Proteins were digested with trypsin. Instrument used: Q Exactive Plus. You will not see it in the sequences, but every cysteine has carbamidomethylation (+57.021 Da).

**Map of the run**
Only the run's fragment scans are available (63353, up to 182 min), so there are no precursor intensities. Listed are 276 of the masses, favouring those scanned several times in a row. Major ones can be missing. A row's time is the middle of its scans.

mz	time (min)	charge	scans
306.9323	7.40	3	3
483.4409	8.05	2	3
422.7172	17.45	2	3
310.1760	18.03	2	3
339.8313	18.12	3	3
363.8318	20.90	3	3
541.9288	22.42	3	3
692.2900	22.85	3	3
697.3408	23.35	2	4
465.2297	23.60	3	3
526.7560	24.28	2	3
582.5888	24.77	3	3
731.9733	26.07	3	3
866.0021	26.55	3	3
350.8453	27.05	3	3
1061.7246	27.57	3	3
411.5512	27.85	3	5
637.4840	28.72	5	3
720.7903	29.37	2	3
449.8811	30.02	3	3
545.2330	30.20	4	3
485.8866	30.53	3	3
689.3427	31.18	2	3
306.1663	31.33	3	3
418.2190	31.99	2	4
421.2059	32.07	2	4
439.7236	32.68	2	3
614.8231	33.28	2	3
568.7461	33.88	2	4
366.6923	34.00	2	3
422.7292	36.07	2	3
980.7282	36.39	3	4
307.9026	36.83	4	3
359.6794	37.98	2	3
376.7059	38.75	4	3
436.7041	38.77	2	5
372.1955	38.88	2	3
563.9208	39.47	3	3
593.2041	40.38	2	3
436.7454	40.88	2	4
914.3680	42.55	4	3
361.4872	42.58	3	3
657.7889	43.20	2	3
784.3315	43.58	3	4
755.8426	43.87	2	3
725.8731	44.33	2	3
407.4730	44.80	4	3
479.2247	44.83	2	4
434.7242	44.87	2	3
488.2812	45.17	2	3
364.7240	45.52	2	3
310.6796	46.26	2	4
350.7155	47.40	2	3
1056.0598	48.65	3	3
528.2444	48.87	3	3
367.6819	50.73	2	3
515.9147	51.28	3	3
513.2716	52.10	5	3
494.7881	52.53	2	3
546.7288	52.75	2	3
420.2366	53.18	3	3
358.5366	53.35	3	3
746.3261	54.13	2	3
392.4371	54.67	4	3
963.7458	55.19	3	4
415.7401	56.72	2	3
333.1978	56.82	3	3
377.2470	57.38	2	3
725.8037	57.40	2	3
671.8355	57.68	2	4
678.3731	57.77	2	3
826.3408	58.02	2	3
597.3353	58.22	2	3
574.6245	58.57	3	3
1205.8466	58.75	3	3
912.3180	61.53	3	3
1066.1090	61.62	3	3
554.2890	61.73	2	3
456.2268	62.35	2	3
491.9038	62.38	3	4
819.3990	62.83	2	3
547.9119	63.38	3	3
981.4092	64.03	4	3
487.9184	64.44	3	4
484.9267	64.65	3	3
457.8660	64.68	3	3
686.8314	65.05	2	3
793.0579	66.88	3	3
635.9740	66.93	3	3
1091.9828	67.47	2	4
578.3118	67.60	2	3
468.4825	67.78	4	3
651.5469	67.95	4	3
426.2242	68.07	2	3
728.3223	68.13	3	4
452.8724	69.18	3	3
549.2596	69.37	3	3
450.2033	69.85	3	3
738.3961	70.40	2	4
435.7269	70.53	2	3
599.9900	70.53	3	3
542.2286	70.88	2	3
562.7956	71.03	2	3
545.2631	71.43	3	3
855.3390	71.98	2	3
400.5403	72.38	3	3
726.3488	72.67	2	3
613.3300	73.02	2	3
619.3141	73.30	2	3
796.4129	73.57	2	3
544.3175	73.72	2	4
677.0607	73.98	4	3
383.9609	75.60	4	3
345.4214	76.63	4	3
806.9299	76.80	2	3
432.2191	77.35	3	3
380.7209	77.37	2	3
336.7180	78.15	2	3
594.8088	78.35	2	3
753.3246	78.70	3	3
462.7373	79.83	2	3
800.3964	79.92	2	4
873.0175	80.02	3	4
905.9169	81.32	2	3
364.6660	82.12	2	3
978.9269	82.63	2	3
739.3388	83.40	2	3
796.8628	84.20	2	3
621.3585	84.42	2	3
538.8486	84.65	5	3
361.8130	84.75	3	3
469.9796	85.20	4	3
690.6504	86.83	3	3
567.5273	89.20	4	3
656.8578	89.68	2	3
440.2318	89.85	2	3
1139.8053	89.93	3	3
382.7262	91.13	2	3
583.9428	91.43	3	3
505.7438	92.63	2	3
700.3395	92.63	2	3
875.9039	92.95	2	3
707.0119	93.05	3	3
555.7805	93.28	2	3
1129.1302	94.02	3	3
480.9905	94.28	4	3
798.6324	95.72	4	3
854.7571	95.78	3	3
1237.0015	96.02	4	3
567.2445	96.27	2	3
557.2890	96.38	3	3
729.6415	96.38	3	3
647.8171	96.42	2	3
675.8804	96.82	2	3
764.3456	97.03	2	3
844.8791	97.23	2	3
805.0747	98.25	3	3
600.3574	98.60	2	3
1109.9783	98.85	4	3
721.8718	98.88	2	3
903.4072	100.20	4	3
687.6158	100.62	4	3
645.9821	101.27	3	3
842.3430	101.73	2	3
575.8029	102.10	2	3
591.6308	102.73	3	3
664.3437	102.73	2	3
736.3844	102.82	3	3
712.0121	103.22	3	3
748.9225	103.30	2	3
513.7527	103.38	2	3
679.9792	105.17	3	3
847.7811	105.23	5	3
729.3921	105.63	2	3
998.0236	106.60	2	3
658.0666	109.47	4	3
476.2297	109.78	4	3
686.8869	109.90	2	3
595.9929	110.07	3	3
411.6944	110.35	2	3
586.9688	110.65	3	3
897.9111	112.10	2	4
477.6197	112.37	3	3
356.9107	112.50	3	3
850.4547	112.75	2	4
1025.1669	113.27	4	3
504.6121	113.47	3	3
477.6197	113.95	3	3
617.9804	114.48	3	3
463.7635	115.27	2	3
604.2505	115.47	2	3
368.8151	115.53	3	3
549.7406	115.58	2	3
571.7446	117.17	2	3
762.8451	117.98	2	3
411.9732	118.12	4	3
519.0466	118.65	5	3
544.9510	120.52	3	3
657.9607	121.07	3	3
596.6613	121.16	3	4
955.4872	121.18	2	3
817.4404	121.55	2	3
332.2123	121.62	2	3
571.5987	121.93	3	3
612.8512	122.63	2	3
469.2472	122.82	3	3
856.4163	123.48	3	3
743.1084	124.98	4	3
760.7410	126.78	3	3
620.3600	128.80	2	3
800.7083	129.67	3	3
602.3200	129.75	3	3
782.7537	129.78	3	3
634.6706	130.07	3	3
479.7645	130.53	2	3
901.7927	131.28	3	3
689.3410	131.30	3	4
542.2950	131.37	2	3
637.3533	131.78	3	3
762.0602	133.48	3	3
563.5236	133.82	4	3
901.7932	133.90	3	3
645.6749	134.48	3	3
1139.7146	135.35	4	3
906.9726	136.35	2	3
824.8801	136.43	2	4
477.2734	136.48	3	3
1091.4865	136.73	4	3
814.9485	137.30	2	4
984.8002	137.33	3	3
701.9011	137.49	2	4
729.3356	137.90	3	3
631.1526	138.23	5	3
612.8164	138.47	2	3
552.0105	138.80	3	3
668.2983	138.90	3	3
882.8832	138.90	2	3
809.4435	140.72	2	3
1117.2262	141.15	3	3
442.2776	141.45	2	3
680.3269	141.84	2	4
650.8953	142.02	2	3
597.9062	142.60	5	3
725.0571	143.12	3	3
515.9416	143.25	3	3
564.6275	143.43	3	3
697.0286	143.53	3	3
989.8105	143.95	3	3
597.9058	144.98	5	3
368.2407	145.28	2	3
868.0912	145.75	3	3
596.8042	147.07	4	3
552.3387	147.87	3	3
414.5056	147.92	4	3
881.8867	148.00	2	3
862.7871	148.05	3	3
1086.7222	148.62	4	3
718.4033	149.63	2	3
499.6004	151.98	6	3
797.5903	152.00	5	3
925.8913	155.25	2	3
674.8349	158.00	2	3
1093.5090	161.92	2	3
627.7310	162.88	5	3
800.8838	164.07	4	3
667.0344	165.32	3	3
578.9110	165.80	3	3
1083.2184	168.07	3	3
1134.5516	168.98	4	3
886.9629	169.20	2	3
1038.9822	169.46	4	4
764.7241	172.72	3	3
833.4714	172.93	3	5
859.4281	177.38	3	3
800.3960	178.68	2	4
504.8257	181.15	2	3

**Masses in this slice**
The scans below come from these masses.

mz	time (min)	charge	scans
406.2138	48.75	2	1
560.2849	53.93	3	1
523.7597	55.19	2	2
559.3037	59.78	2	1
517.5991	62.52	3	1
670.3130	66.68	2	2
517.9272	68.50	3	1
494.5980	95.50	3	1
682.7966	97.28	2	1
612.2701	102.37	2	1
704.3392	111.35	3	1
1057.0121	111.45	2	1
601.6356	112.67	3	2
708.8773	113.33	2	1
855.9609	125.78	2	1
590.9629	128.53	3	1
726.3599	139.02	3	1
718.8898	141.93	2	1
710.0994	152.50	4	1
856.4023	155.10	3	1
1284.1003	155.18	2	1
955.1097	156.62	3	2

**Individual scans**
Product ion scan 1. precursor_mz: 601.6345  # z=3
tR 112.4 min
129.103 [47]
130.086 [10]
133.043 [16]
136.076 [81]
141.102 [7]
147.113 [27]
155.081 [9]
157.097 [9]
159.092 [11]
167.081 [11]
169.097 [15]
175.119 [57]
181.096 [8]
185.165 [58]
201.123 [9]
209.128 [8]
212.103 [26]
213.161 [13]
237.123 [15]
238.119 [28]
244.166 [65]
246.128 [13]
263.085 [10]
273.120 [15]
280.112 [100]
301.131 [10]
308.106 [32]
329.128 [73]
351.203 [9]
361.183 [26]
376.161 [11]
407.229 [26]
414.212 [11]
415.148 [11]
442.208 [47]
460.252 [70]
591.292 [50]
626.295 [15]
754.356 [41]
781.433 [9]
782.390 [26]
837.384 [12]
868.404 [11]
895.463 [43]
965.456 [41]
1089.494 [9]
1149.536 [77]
Leading candidate: VIPACLPSPNYMVADR (confident, 99%)
Peak assignments: immonium C(cam) at 133.043; immonium Y at 136.076; int(PA-CO) at 141.102; int(PA) at 169.097; y(1) at 175.119; y(3)++ at 181.096; a(2) at 185.165; int(PN) at 212.103; b(2) at 213.161; y(2)-NH3 at 273.120; int(PAC) at 329.128; y(3) at 361.183; y(4) at 460.252; y(5) at 591.292; int(PACLPS) at 626.295; y(6) at 754.356; y(7) at 868.404; y(8) at 965.456; y(10) at 1149.536

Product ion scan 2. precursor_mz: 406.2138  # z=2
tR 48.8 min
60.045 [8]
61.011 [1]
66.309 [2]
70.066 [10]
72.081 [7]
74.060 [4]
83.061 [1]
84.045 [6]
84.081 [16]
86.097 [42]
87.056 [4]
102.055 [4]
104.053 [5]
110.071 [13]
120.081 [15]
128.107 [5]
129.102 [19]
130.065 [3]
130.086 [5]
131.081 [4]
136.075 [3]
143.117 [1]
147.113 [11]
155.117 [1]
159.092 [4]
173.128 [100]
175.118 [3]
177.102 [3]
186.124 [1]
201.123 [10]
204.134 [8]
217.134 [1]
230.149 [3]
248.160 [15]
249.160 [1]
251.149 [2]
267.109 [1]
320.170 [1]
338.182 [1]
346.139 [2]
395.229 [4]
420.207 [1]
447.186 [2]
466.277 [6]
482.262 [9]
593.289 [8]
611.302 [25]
Leading candidate: SIESFTK (confident, 99%)
Peak assignments: a(1) at 60.045; immonium T at 74.060; immonium E-H2O at 84.045; immonium K-NH3 at 84.081; immonium L/I at 86.097; immonium E at 102.055; immonium F at 120.081; y(1)-H2O at 129.102; y(1)-NH3 at 130.086; y(1) at 147.113; a(2) at 173.128; b(2) at 201.123; y(2)-H2O at 230.149; y(2) at 248.160; y(3) at 395.229; y(4) at 482.262; y(5)-H2O at 593.289; y(5) at 611.302

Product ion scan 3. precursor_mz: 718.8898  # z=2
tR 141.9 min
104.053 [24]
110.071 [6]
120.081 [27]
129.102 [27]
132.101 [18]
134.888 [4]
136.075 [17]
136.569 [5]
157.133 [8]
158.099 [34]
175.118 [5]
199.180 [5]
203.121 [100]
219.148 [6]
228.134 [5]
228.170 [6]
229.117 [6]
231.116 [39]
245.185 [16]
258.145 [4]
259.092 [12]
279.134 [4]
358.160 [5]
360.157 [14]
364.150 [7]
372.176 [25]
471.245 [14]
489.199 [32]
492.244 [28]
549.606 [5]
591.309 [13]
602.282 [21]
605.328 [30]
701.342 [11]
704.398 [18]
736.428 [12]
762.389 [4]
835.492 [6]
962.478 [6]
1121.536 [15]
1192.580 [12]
Leading candidate: MVEEIVKYEALL (confident, 99%)
Peak assignments: immonium M at 104.053; y(1) at 132.101; immonium Y at 136.075; a(2) at 203.121; int(VK) at 228.170; int(VE) at 229.117; b(2) at 231.116; y(2) at 245.185; int(EE) at 259.092; int(VEE) at 358.160; b(3) at 360.157; int(YEA) at 364.150; int(EEI) at 372.176; int(VEEI) at 471.245; b(4) at 489.199; int(KYEA) at 492.244; b(5) at 602.282; b(6) at 701.342; y(6) at 736.428; y(7) at 835.492; b(9) at 1121.536; b(10) at 1192.580

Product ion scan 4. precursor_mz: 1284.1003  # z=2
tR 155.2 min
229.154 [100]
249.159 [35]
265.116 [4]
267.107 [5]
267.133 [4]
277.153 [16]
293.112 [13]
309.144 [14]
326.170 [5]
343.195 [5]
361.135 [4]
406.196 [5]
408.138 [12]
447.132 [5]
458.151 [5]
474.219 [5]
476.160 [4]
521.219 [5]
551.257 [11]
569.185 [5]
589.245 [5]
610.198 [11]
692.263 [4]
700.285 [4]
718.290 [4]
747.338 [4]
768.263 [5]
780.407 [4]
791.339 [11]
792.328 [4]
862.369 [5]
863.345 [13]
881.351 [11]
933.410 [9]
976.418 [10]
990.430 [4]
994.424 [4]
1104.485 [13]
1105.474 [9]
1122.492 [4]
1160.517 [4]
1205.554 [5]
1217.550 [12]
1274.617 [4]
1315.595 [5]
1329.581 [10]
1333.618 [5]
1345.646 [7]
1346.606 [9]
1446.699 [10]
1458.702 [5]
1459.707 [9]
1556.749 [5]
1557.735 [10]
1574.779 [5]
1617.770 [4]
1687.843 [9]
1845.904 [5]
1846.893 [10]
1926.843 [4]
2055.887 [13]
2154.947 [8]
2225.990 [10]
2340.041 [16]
Leading candidate: IYEDSDSALQLQDFYHEVANPL (fairly confident, 90%)
Peak assignments: y(2) at 229.154; a(2) at 249.159; int(YE-CO) at 265.116; int(HE) at 267.107; b(2) at 277.153; int(YE) at 293.112; y(3)-NH3 at 326.170; y(3) at 343.195; int(SDSA) at 361.135; b(3) at 406.196; int(YED) at 408.138; int(EDSD) at 447.132; b(4) at 521.219; b(8)-H2O at 863.345; b(8) at 881.351; b(9)-H2O at 976.418; b(9) at 994.424; b(10)-H2O at 1104.485; b(10)-NH3 at 1105.474; b(10) at 1122.492; b(11)-H2O at 1217.550; y(11)-NH3 at 1315.595; b(12)-NH3 at 1346.606; y(13)-NH3 at 1556.749

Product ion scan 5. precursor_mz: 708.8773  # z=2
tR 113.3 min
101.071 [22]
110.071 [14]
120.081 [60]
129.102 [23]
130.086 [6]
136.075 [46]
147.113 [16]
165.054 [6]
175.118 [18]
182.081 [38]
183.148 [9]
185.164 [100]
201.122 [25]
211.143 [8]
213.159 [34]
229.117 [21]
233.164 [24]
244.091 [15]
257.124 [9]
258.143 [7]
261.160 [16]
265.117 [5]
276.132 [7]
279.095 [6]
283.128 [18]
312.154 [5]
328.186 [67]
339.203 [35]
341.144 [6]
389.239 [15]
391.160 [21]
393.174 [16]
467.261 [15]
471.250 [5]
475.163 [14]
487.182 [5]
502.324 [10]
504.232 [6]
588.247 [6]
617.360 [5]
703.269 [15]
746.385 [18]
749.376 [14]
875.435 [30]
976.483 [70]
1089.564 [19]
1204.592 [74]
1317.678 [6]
Leading candidate: VLDITEEDILEK (confident, 99%)
Peak assignments: y(1)-H2O at 129.102; y(1)-NH3 at 130.086; y(1) at 147.113; a(2) at 185.164; int(LD-CO) at 201.122; b(2) at 213.159; int(LD) at 229.117; y(2)-H2O at 258.143; b(3) at 328.186; y(3) at 389.239; int(TEED) at 475.163; y(4) at 502.324; y(6) at 746.385; y(7) at 875.435; y(8) at 976.483; y(9) at 1089.564; y(10) at 1204.592; y(11) at 1317.678

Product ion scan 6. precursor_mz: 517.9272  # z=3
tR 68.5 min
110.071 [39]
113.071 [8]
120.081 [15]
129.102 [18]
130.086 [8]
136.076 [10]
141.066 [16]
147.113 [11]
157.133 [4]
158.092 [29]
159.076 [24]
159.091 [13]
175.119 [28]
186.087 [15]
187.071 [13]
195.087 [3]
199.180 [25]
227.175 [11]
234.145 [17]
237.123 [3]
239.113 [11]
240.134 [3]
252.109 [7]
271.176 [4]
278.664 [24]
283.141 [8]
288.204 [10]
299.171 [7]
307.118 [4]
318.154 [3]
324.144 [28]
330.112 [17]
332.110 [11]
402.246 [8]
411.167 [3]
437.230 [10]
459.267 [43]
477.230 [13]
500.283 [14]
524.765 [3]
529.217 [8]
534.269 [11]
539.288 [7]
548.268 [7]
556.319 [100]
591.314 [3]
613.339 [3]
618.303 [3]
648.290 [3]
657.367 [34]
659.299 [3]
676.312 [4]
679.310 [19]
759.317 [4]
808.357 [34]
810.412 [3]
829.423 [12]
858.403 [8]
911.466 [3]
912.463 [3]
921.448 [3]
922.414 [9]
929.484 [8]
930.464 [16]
Leading candidate: NALWHTGN(+0.98)TPGQVR (fairly confident, 95%)
Peak assignments: immonium H at 110.071; int(TG-H2O) at 141.066; a(2) at 158.092; int(TG) at 159.076; immonium W at 159.091; y(1) at 175.119; b(2) at 186.087; int(HT) at 239.113; a(3) at 271.176; y(5)++ at 278.664; int(PGQ) at 283.141; b(3) at 299.171; int(WH) at 324.144; y(3) at 402.246; int(LWH) at 437.230; y(4) at 459.267; y(10)++ at 534.269; y(5)-NH3 at 539.288; y(5) at 556.319; y(11)-H2O++ at 618.303; y(6) at 657.367; y(8) at 829.423; y(9) at 930.464

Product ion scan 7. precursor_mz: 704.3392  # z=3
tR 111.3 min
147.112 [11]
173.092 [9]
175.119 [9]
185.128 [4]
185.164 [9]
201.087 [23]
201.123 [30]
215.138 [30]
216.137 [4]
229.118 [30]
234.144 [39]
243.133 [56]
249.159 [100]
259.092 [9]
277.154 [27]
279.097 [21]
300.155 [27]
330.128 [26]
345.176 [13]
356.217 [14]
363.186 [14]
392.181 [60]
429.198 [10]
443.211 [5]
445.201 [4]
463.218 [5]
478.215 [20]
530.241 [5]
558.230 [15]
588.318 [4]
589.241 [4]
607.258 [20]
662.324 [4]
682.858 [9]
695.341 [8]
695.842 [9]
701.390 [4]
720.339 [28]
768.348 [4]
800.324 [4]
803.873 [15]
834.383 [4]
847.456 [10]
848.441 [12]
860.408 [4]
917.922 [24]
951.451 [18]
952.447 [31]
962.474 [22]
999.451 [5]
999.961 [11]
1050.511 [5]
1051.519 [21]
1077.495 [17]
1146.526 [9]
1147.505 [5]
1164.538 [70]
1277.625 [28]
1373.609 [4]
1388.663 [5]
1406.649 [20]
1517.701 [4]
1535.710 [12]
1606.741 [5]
Leading candidate: IYDLAEELSDNKLEDESK (confident, 99%)
Peak assignments: y(1) at 147.112; y(3)-H2O++ at 173.092; int(LA) at 185.128; int(AE) at 201.087; int(LS) at 201.123; int(EL-CO) at 215.138; y(2)-H2O at 216.137; int(DL) at 229.118; y(2) at 234.144; int(EL) at 243.133; a(2) at 249.159; int(EE) at 259.092; b(2) at 277.154; int(YD) at 279.097; int(DLA) at 300.155; int(AEE) at 330.128; y(3)-H2O at 345.176; y(3) at 363.186; b(3) at 392.181; int(DLAE) at 429.198; int(LAEE) at 443.211; int(SDNK) at 445.201; int(YDLA) at 463.218; y(4) at 478.215; y(9)-H2O++ at 530.241; y(5)-H2O at 589.241; y(5) at 607.258; y(6) at 720.339; y(13)++ at 768.348; y(14)++ at 803.873; b(7) at 834.383; y(7) at 848.441; y(15)++ at 860.408; y(16)++ at 917.922; y(8) at 962.474; y(17)++ at 999.451; y(17)++ isotope at 999.961; y(9) at 1077.495; y(10)-H2O at 1146.526; y(10)-NH3 at 1147.505; y(10) at 1164.538; y(11) at 1277.625; y(12)-H2O at 1388.663; y(12) at 1406.649; y(13)-H2O at 1517.701; y(13) at 1535.710; y(14) at 1606.741

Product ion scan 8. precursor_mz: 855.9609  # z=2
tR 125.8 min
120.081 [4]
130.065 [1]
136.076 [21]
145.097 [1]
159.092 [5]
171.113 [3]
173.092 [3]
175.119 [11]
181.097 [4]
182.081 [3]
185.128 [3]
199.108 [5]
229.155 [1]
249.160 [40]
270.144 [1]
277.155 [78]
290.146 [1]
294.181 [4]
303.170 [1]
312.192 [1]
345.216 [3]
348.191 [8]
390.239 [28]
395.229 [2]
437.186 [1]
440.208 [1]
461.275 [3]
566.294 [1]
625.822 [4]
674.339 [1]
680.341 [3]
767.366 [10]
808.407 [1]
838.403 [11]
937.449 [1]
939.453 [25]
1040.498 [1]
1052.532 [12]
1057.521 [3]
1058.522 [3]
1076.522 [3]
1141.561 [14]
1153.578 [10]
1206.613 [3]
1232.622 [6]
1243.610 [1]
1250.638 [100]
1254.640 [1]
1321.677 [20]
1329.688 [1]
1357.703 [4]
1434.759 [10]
Leading candidate: IYLAPTLTASNYLDR (confident, 99%)
Peak assignments: immonium Y at 136.076; int(TA-CO) at 145.097; int(PT-CO) at 171.113; int(TA) at 173.092; y(1) at 175.119; int(PT-H2O) at 181.097; int(LA) at 185.128; int(PT) at 199.108; a(2) at 249.160; int(APT) at 270.144; b(2) at 277.155; y(2) at 290.146; int(PTL-H2O) at 294.181; int(PTL) at 312.192; int(YLA) at 348.191; b(3) at 390.239; b(4) at 461.275; y(4) at 566.294; y(11)++ at 625.822; y(5) at 680.341; y(6) at 767.366; y(7) at 838.403; y(8) at 939.453; y(9) at 1052.532; y(10) at 1153.578; y(11)-H2O at 1232.622; y(11) at 1250.638; y(12) at 1321.677; y(13) at 1434.759

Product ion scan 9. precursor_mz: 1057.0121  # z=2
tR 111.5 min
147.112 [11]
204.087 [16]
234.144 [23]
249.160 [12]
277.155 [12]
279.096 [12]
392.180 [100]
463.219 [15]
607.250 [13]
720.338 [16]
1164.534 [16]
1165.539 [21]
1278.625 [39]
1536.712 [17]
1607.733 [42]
Leading candidate: IYDLAEELSDNKLEDESK with an M+2 precursor (fairly confident, 90%)
Peak assignments: y(1) at 147.112; y(2) at 234.144; a(2) at 249.160; b(2) at 277.155; int(YD) at 279.096; b(3) at 392.180; int(YDLA) at 463.219; y(5) at 607.250; y(6) at 720.338; y(10) at 1164.534; y(10) isotope at 1165.539

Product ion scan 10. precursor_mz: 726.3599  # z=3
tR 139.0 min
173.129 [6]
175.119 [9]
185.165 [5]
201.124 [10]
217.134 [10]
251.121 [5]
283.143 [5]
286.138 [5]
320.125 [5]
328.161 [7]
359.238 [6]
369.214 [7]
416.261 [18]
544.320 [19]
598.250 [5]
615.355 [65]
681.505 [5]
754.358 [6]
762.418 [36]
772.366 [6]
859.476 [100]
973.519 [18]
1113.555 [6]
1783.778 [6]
Leading candidate: GAGSMSVSLVADENPFAQGALR (fairly confident, 90%)
Peak assignments: int(SL-CO) at 173.129; y(1) at 175.119; int(SL) at 201.124; int(VAD) at 286.138; int(AQGA) at 328.161; y(3) at 359.238; y(4) at 416.261; y(5) at 544.320; y(6) at 615.355; y(7) at 762.418; b(9)-H2O at 772.366; y(8) at 859.476; y(9) at 973.519

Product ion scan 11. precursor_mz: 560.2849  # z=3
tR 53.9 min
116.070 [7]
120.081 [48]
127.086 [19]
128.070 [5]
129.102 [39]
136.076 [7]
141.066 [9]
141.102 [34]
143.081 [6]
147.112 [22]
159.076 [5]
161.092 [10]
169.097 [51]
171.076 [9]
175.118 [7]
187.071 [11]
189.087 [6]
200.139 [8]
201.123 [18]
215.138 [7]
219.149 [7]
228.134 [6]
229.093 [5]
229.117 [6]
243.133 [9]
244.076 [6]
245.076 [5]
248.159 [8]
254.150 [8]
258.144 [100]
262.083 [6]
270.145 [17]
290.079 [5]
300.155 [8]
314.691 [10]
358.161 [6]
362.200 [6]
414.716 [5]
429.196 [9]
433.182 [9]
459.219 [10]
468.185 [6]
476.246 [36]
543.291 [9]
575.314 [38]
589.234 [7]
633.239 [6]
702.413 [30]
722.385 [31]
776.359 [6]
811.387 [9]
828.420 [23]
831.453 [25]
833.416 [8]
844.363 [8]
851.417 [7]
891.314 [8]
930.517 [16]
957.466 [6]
Leading candidate: KREELGDEFVNNTK (confident, 99%)
Peak assignments: y(2)-NH3++ at 116.070; immonium F at 120.081; y(1)-H2O at 129.102; y(1) at 147.112; y(2) at 248.159; int(ELG) at 300.155; y(3) at 362.200; b(7)++ at 414.716; int(EELG) at 429.196; y(4)-NH3 at 459.219; y(4) at 476.246; b(4) at 543.291; y(5) at 575.314; y(6) at 722.385; b(7)-NH3 at 811.387; b(7) at 828.420; y(7)-H2O at 833.416; y(7) at 851.417; b(8) at 957.466

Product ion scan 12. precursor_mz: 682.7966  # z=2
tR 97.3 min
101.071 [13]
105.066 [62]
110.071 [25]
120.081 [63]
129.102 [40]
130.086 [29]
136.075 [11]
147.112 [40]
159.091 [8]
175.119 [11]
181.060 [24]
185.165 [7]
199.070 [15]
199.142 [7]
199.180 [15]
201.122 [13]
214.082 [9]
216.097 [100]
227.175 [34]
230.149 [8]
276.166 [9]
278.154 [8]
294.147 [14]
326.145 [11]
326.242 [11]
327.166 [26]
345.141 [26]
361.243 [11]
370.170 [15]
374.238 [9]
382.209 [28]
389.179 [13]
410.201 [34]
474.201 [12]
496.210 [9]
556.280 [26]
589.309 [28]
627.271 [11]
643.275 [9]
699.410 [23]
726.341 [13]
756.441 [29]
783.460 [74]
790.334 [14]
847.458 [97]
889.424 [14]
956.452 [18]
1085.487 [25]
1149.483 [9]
Leading candidate: SQEMVFFSDM(+15.99)K (confident, 99%)
Peak assignments: immonium Q at 101.071; immonium F at 120.081; y(1)-H2O at 129.102; y(1)-NH3 at 130.086; y(1) at 147.112; b(2)-NH3 at 199.070; b(2) at 216.097; y(2)-CH4SO at 230.149; y(2) at 294.147; b(3) at 345.141; y(4) at 496.210; y(5) at 643.275; y(6)-CH4SO at 726.341; y(6) at 790.334; y(7) at 889.424; y(8)-CH4SO at 956.452; y(9)-CH4SO at 1085.487; y(9) at 1149.483

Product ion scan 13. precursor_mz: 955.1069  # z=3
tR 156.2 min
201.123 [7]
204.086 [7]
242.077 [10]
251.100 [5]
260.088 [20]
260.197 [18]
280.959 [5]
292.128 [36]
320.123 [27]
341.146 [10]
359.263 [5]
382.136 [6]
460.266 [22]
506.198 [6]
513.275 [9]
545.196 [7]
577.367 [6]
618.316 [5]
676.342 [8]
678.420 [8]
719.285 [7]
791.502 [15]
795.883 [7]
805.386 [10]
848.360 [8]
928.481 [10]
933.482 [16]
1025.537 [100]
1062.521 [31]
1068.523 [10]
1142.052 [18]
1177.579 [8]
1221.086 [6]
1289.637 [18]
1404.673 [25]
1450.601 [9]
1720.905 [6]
Leading candidate: DGSYSAFGDQN(+0.98)GEREGNTWLTAFVLK (leaning, 80%); alternatively DGSYSAFGDQ(+0.98)NGEREGNTWLTAFVLK (doubtful, 5%)
Peak assignments under the best match: b(3)-H2O at 242.077; b(3) at 260.088; y(2) at 260.197; int(FGD) at 320.123; y(3) at 359.263; y(5) at 577.367; y(6) at 678.420; y(7) at 791.502; y(19)++ at 1068.523; y(20)++ at 1142.052; y(21)++ at 1177.579; y(22)++ at 1221.086; y(15) at 1720.905

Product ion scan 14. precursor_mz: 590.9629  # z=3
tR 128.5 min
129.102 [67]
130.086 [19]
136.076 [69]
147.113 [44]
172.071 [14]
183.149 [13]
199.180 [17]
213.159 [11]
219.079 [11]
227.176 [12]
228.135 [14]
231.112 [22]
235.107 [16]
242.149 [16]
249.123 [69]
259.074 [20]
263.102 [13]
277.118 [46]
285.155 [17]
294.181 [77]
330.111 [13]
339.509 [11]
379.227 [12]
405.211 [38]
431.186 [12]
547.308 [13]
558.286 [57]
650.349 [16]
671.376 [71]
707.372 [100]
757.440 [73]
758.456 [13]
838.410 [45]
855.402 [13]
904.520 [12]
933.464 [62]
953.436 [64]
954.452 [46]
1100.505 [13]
Leading candidate: KTAQELFDMGNLEFK (confident, 99%)
Peak assignments: y(1)-H2O at 129.102; y(1)-NH3 at 130.086; y(1) at 147.113; int(GN) at 172.071; int(NL) at 228.135; int(FD-CO) at 235.107; int(EF-CO) at 249.123; int(FD) at 263.102; int(EF) at 277.118; int(GNL) at 285.155; y(2) at 294.181; y(3)-H2O at 405.211; b(5) at 558.286; y(5) at 650.349; b(6) at 671.376; y(6) at 707.372; y(7) at 838.410; b(8) at 933.464; y(8) at 953.436; y(9) at 1100.505

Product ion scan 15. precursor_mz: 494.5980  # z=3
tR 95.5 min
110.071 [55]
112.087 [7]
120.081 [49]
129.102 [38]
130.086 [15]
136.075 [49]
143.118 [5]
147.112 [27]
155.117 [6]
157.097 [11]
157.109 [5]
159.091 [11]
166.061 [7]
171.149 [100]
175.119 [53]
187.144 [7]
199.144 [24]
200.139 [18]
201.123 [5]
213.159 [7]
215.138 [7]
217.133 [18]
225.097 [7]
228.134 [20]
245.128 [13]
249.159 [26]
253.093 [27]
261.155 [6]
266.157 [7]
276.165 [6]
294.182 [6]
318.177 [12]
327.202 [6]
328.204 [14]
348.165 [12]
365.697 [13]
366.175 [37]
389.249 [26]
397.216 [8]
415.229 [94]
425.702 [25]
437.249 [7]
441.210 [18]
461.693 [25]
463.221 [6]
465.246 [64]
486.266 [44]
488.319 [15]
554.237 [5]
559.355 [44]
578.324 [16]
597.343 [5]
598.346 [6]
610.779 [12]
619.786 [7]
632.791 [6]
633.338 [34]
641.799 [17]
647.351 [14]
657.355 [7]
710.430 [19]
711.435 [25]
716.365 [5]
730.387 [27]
Leading candidate: HDLVISSPFAPGGGK (confident, 99%)
Peak assignments: immonium H at 110.071; immonium F at 120.081; y(1)-H2O at 129.102; y(1)-NH3 at 130.086; y(1) at 147.112; int(IS) at 201.123; int(LV) at 213.159; int(PF-CO) at 217.133; a(2) at 225.097; int(PF) at 245.128; b(2) at 253.093; y(3) at 261.155; y(4) at 318.177; b(3)-H2O at 348.165; y(8)++ at 365.697; b(3) at 366.175; y(5) at 415.229; a(4) at 437.249; b(4) at 465.246; y(6) at 486.266; b(5) at 578.324; y(7) at 633.338; b(6)-H2O at 647.351; y(8) at 730.387

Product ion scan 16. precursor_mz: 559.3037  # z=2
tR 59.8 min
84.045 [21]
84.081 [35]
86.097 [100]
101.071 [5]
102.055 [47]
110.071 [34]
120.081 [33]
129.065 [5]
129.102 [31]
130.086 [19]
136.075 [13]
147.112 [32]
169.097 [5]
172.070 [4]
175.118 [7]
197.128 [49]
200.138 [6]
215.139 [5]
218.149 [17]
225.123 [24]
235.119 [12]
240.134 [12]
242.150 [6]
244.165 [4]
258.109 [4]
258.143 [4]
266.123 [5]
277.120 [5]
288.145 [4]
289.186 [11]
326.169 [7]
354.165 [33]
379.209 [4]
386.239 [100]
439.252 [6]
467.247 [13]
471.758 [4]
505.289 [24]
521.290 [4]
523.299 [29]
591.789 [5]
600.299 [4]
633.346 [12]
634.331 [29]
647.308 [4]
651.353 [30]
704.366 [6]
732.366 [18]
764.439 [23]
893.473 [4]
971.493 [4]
Leading candidate: (-17.03)-QLEIQHPAAK (confident, 99%)
Peak assignments: a(1) at 84.045; immonium K-NH3 at 84.081; immonium L/I at 86.097; immonium Q at 101.071; immonium E at 102.055; immonium H at 110.071; y(1)-H2O at 129.102; y(1)-NH3 at 130.086; y(1) at 147.112; int(PA) at 169.097; a(2) at 197.128; y(2)-H2O at 200.138; y(2) at 218.149; b(2) at 225.123; int(HP) at 235.119; int(PAA) at 240.134; int(IQ) at 242.150; int(QH) at 266.123; y(3) at 289.186; a(3) at 326.169; b(3) at 354.165; int(IQH) at 379.209; y(4) at 386.239; a(4) at 439.252; b(4) at 467.247; y(5) at 523.299; y(6)-NH3 at 634.331; y(6) at 651.353; a(6) at 704.366; b(6) at 732.366; y(7) at 764.439; b(9) at 971.493

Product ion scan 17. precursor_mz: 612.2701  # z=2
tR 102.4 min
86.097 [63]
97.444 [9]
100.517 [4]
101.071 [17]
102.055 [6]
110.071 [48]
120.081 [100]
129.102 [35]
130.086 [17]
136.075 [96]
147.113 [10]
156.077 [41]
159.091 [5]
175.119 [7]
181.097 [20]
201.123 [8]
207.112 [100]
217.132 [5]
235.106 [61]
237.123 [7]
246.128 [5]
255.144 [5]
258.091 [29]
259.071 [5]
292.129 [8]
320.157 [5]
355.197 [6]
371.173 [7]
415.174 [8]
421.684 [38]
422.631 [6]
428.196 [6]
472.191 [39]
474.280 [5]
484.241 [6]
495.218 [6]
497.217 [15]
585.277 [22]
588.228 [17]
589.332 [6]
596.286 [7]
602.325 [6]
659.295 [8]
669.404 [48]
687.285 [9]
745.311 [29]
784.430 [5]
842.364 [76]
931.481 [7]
Leading candidate: AYFPCIGCVH (confident, 99%)
Peak assignments: immonium L/I at 86.097; immonium H at 110.071; immonium F at 120.081; immonium Y at 136.075; y(1) at 156.077; a(2) at 207.112; b(2) at 235.106; y(2) at 255.144; int(PC) at 258.091; int(PCI) at 371.173; y(3) at 415.174; y(7)++ at 421.684; int(PCIG) at 428.196; y(4) at 472.191; y(8)++ at 495.218; y(5) at 585.277; int(PCIGC) at 588.228; y(6) at 745.311; y(7) at 842.364

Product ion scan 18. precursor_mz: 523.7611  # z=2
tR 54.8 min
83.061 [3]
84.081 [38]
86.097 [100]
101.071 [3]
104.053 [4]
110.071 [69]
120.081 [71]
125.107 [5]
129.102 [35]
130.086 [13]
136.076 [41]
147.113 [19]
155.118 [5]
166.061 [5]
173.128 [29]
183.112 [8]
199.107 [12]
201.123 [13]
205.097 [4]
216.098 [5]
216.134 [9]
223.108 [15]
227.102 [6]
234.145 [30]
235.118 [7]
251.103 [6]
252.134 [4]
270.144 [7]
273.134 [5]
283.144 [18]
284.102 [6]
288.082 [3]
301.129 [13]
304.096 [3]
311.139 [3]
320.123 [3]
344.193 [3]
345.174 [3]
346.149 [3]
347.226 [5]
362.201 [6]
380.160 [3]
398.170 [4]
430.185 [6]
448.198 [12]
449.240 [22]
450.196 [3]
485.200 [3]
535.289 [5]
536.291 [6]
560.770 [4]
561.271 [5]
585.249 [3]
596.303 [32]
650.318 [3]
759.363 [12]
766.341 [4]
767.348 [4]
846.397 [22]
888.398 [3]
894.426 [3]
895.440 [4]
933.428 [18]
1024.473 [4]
Leading candidate: LSSYFSQSK (confident, 99%)
Peak assignments: immonium K-NH3 at 84.081; immonium L/I at 86.097; immonium Q at 101.071; immonium F at 120.081; y(1)-H2O at 129.102; y(1)-NH3 at 130.086; immonium Y at 136.076; y(1) at 147.113; a(2) at 173.128; b(2)-H2O at 183.112; b(2) at 201.123; int(SQ) at 216.098; y(2)-H2O at 216.134; int(SY-CO) at 223.108; y(2) at 234.145; int(SY) at 251.103; b(3)-H2O at 270.144; y(3)-H2O at 344.193; y(3)-NH3 at 345.174; y(3) at 362.201; int(SYF-H2O) at 380.160; int(SYF) at 398.170; int(FSQS) at 450.196; int(SSYF) at 485.200; y(5) at 596.303; y(6) at 759.363; y(7) at 846.397; y(8) at 933.428
Further peaks fit a co-eluting peptide: FYHPEKDDGMLSK, 3+, precursor 522.91. Ions: b(2) at 311.139; y(3) at 347.226; b(3) at 448.198; y(5) at 535.289; y(6) at 650.318

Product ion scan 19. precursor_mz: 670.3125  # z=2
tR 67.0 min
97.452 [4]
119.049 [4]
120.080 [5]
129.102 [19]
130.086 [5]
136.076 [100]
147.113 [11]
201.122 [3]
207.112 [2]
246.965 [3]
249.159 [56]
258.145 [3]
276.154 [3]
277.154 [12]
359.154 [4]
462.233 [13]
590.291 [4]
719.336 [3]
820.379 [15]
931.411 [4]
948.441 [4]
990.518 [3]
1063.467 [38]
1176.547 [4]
Leading candidate: YLDQTEQWEK (confident, 99%)
Peak assignments: y(1)-H2O at 129.102; y(1)-NH3 at 130.086; immonium Y at 136.076; y(1) at 147.113; a(2) at 249.159; y(2)-H2O at 258.145; y(2) at 276.154; b(2) at 277.154; int(QTE) at 359.154; y(3) at 462.233; y(4) at 590.291; y(5) at 719.336; y(6) at 820.379; y(7)-NH3 at 931.411; y(7) at 948.441; y(8) at 1063.467; y(9) at 1176.547

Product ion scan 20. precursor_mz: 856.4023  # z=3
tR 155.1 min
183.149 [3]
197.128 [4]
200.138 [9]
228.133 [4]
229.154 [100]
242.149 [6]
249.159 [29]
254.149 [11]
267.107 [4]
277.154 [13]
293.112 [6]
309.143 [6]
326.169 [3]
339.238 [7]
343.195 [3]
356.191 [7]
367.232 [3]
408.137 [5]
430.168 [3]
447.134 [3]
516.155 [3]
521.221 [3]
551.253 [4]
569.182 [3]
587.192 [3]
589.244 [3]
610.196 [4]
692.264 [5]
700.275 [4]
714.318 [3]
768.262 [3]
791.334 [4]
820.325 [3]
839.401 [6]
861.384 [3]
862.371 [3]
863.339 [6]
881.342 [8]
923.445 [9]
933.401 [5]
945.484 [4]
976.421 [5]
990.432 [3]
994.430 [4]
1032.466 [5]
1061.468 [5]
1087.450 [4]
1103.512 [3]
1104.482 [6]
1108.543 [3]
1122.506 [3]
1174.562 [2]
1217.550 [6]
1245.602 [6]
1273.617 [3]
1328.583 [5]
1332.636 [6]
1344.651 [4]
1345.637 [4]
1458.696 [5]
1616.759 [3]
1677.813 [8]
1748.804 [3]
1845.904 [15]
The same neutral mass as scan 4, at another charge and at about the same time. Shared peaks include scan 4's b(2), b(4), b(8), b(9), y(2) and y(3).
Leading candidate: IYEDSDSALQLQDFYHEVANPL (fairly confident, 90%)
Peak assignments: y(2) at 229.154; int(LQ) at 242.149; a(2) at 249.159; int(HE) at 267.107; b(2) at 277.154; int(YE) at 293.112; y(3)-NH3 at 326.169; y(3) at 343.195; int(YED) at 408.137; int(YHE) at 430.168; int(EDSD) at 447.134; b(4) at 521.221; b(8)-H2O at 863.339; b(8) at 881.342; b(9)-H2O at 976.421; b(9) at 994.430; b(10)-H2O at 1104.482; b(11)-H2O at 1217.550

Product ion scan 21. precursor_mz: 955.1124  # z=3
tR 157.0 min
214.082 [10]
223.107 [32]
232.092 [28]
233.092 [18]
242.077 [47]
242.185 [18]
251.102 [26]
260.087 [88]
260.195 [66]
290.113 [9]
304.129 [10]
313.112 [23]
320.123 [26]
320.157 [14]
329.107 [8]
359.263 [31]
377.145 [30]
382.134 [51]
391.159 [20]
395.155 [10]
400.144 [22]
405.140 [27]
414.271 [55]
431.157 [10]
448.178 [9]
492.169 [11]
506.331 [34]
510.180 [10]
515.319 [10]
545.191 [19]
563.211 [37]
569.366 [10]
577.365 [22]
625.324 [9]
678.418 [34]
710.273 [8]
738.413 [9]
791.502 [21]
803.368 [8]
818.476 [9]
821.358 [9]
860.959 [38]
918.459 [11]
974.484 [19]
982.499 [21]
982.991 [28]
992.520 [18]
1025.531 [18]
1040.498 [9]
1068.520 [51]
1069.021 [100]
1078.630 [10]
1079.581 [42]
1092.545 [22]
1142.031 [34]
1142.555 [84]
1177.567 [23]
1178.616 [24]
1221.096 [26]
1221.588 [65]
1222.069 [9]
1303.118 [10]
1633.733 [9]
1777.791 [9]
Leading candidate: DGSYSAFGDQN(+0.98)GEREGNTWLTAFVLK (fairly confident, 95%)
Peak assignments: a(3) at 232.092; b(3)-H2O at 242.077; y(2)-H2O at 242.185; b(3) at 260.087; y(2) at 260.195; int(FGD) at 320.123; int(TAF) at 320.157; y(3) at 359.263; int(AFGD) at 391.159; int(GSYS) at 395.155; b(4)-H2O at 405.140; int(FGDQ) at 448.178; b(5)-H2O at 492.169; y(4) at 506.331; b(5) at 510.180; b(6)-H2O at 563.211; y(5) at 577.365; y(6) at 678.418; b(7)-H2O at 710.273; y(7) at 791.502; y(15)++ at 860.959; y(16)++ at 918.459; y(17)++ at 982.499; y(19)++ at 1068.520; y(19)++ isotope at 1069.021; y(9) at 1078.630; y(21)++ at 1177.567; y(22)++ at 1221.096; y(22)++ isotope at 1221.588

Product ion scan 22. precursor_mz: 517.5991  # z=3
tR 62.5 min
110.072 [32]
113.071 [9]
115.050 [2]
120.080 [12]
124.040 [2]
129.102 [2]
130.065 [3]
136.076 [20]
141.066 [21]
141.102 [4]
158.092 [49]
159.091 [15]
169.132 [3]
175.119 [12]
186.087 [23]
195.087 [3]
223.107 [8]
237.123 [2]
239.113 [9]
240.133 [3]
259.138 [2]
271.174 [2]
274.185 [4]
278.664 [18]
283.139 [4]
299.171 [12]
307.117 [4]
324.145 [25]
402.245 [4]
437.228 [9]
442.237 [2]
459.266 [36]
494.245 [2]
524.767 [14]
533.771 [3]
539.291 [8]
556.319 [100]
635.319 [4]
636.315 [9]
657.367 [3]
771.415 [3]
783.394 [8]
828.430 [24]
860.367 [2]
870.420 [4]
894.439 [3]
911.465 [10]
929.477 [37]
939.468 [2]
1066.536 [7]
Against scan 6, this peptide measures about 0.98 Da lighter. The peaks in common include scan 6's b(2), b(3), y(1), y(3), y(4), y(5), y(5)++ and y(6). Moved by the same mass, divided by the ion's charge: scan 6's y(8) to 828.430, y(9) to 929.477, y(10)++ to 533.771.
Leading candidate: NALWHTGNTPGQVR (confident, 99%)
Peak assignments: immonium H at 110.072; a(2) at 158.092; immonium W at 159.091; y(1) at 175.119; b(2) at 186.087; int(HT) at 239.113; a(3) at 271.174; y(2) at 274.185; y(5)++ at 278.664; int(PGQ) at 283.139; b(3) at 299.171; int(WH) at 324.145; y(3) at 402.245; int(LWH) at 437.228; y(4)-NH3 at 442.237; y(4) at 459.266; y(10)-H2O++ at 524.767; y(10)++ at 533.771; y(5)-NH3 at 539.291; y(5) at 556.319; y(6) at 657.367; y(7) at 771.415; y(8) at 828.430; y(9)-H2O at 911.465; y(9) at 929.477; y(10) at 1066.536

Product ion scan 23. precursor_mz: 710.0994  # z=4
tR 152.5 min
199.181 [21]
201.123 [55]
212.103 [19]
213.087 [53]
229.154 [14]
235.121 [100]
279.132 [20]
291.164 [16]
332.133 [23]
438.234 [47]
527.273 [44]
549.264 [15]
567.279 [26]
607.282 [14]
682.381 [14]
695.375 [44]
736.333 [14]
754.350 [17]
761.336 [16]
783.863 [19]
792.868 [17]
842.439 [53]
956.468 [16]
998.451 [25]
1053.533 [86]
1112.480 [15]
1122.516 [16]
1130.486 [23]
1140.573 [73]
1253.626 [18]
Leading candidate: HPDLSGFFDNHFGLISPNFKEFGSK (confident, 99%)
Peak assignments: int(LS) at 201.123; int(PN) at 212.103; int(PD) at 213.087; b(2) at 235.121; y(3) at 291.164; b(3)-H2O at 332.133; y(4) at 438.234; y(9)++ at 527.273; y(5)-H2O at 549.264; y(5) at 567.279; b(6) at 607.282; y(6) at 695.375; b(13)++ at 736.333; b(7) at 754.350; b(14)-H2O++ at 783.863; b(14)++ at 792.868; y(7) at 842.439; y(8) at 956.468; b(9)-H2O at 998.451; y(9) at 1053.533; b(10)-H2O at 1112.480; b(10) at 1130.486; y(10) at 1140.573

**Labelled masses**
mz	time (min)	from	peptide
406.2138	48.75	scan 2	SIESFTK
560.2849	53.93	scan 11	KREELGDEFVNNTK
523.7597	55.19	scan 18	LSSYFSQSK
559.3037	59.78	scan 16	(-17.03)-QLEIQHPAAK
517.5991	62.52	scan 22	NALWHTGNTPGQVR
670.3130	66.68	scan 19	YLDQTEQWEK
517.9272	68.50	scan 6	NALWHTGN(+0.98)TPGQVR
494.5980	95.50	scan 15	HDLVISSPFAPGGGK
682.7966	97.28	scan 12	SQEMVFFSDM(+15.99)K
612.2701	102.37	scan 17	AYFPCIGCVH
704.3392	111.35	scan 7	IYDLAEELSDNKLEDESK
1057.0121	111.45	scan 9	IYDLAEELSDNKLEDESK with an M+2 precursor
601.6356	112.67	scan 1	VIPACLPSPNYMVADR
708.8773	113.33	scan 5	VLDITEEDILEK
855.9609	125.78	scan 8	IYLAPTLTASNYLDR
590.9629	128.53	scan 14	KTAQELFDMGNLEFK
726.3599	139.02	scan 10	GAGSMSVSLVADENPFAQGALR
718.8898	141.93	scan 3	MVEEIVKYEALL
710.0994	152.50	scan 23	HPDLSGFFDNHFGLISPNFKEFGSK
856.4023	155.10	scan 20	IYEDSDSALQLQDFYHEVANPL
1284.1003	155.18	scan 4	IYEDSDSALQLQDFYHEVANPL
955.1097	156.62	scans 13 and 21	DGSYSAFGDQN(+0.98)GEREGNTWLTAFVLK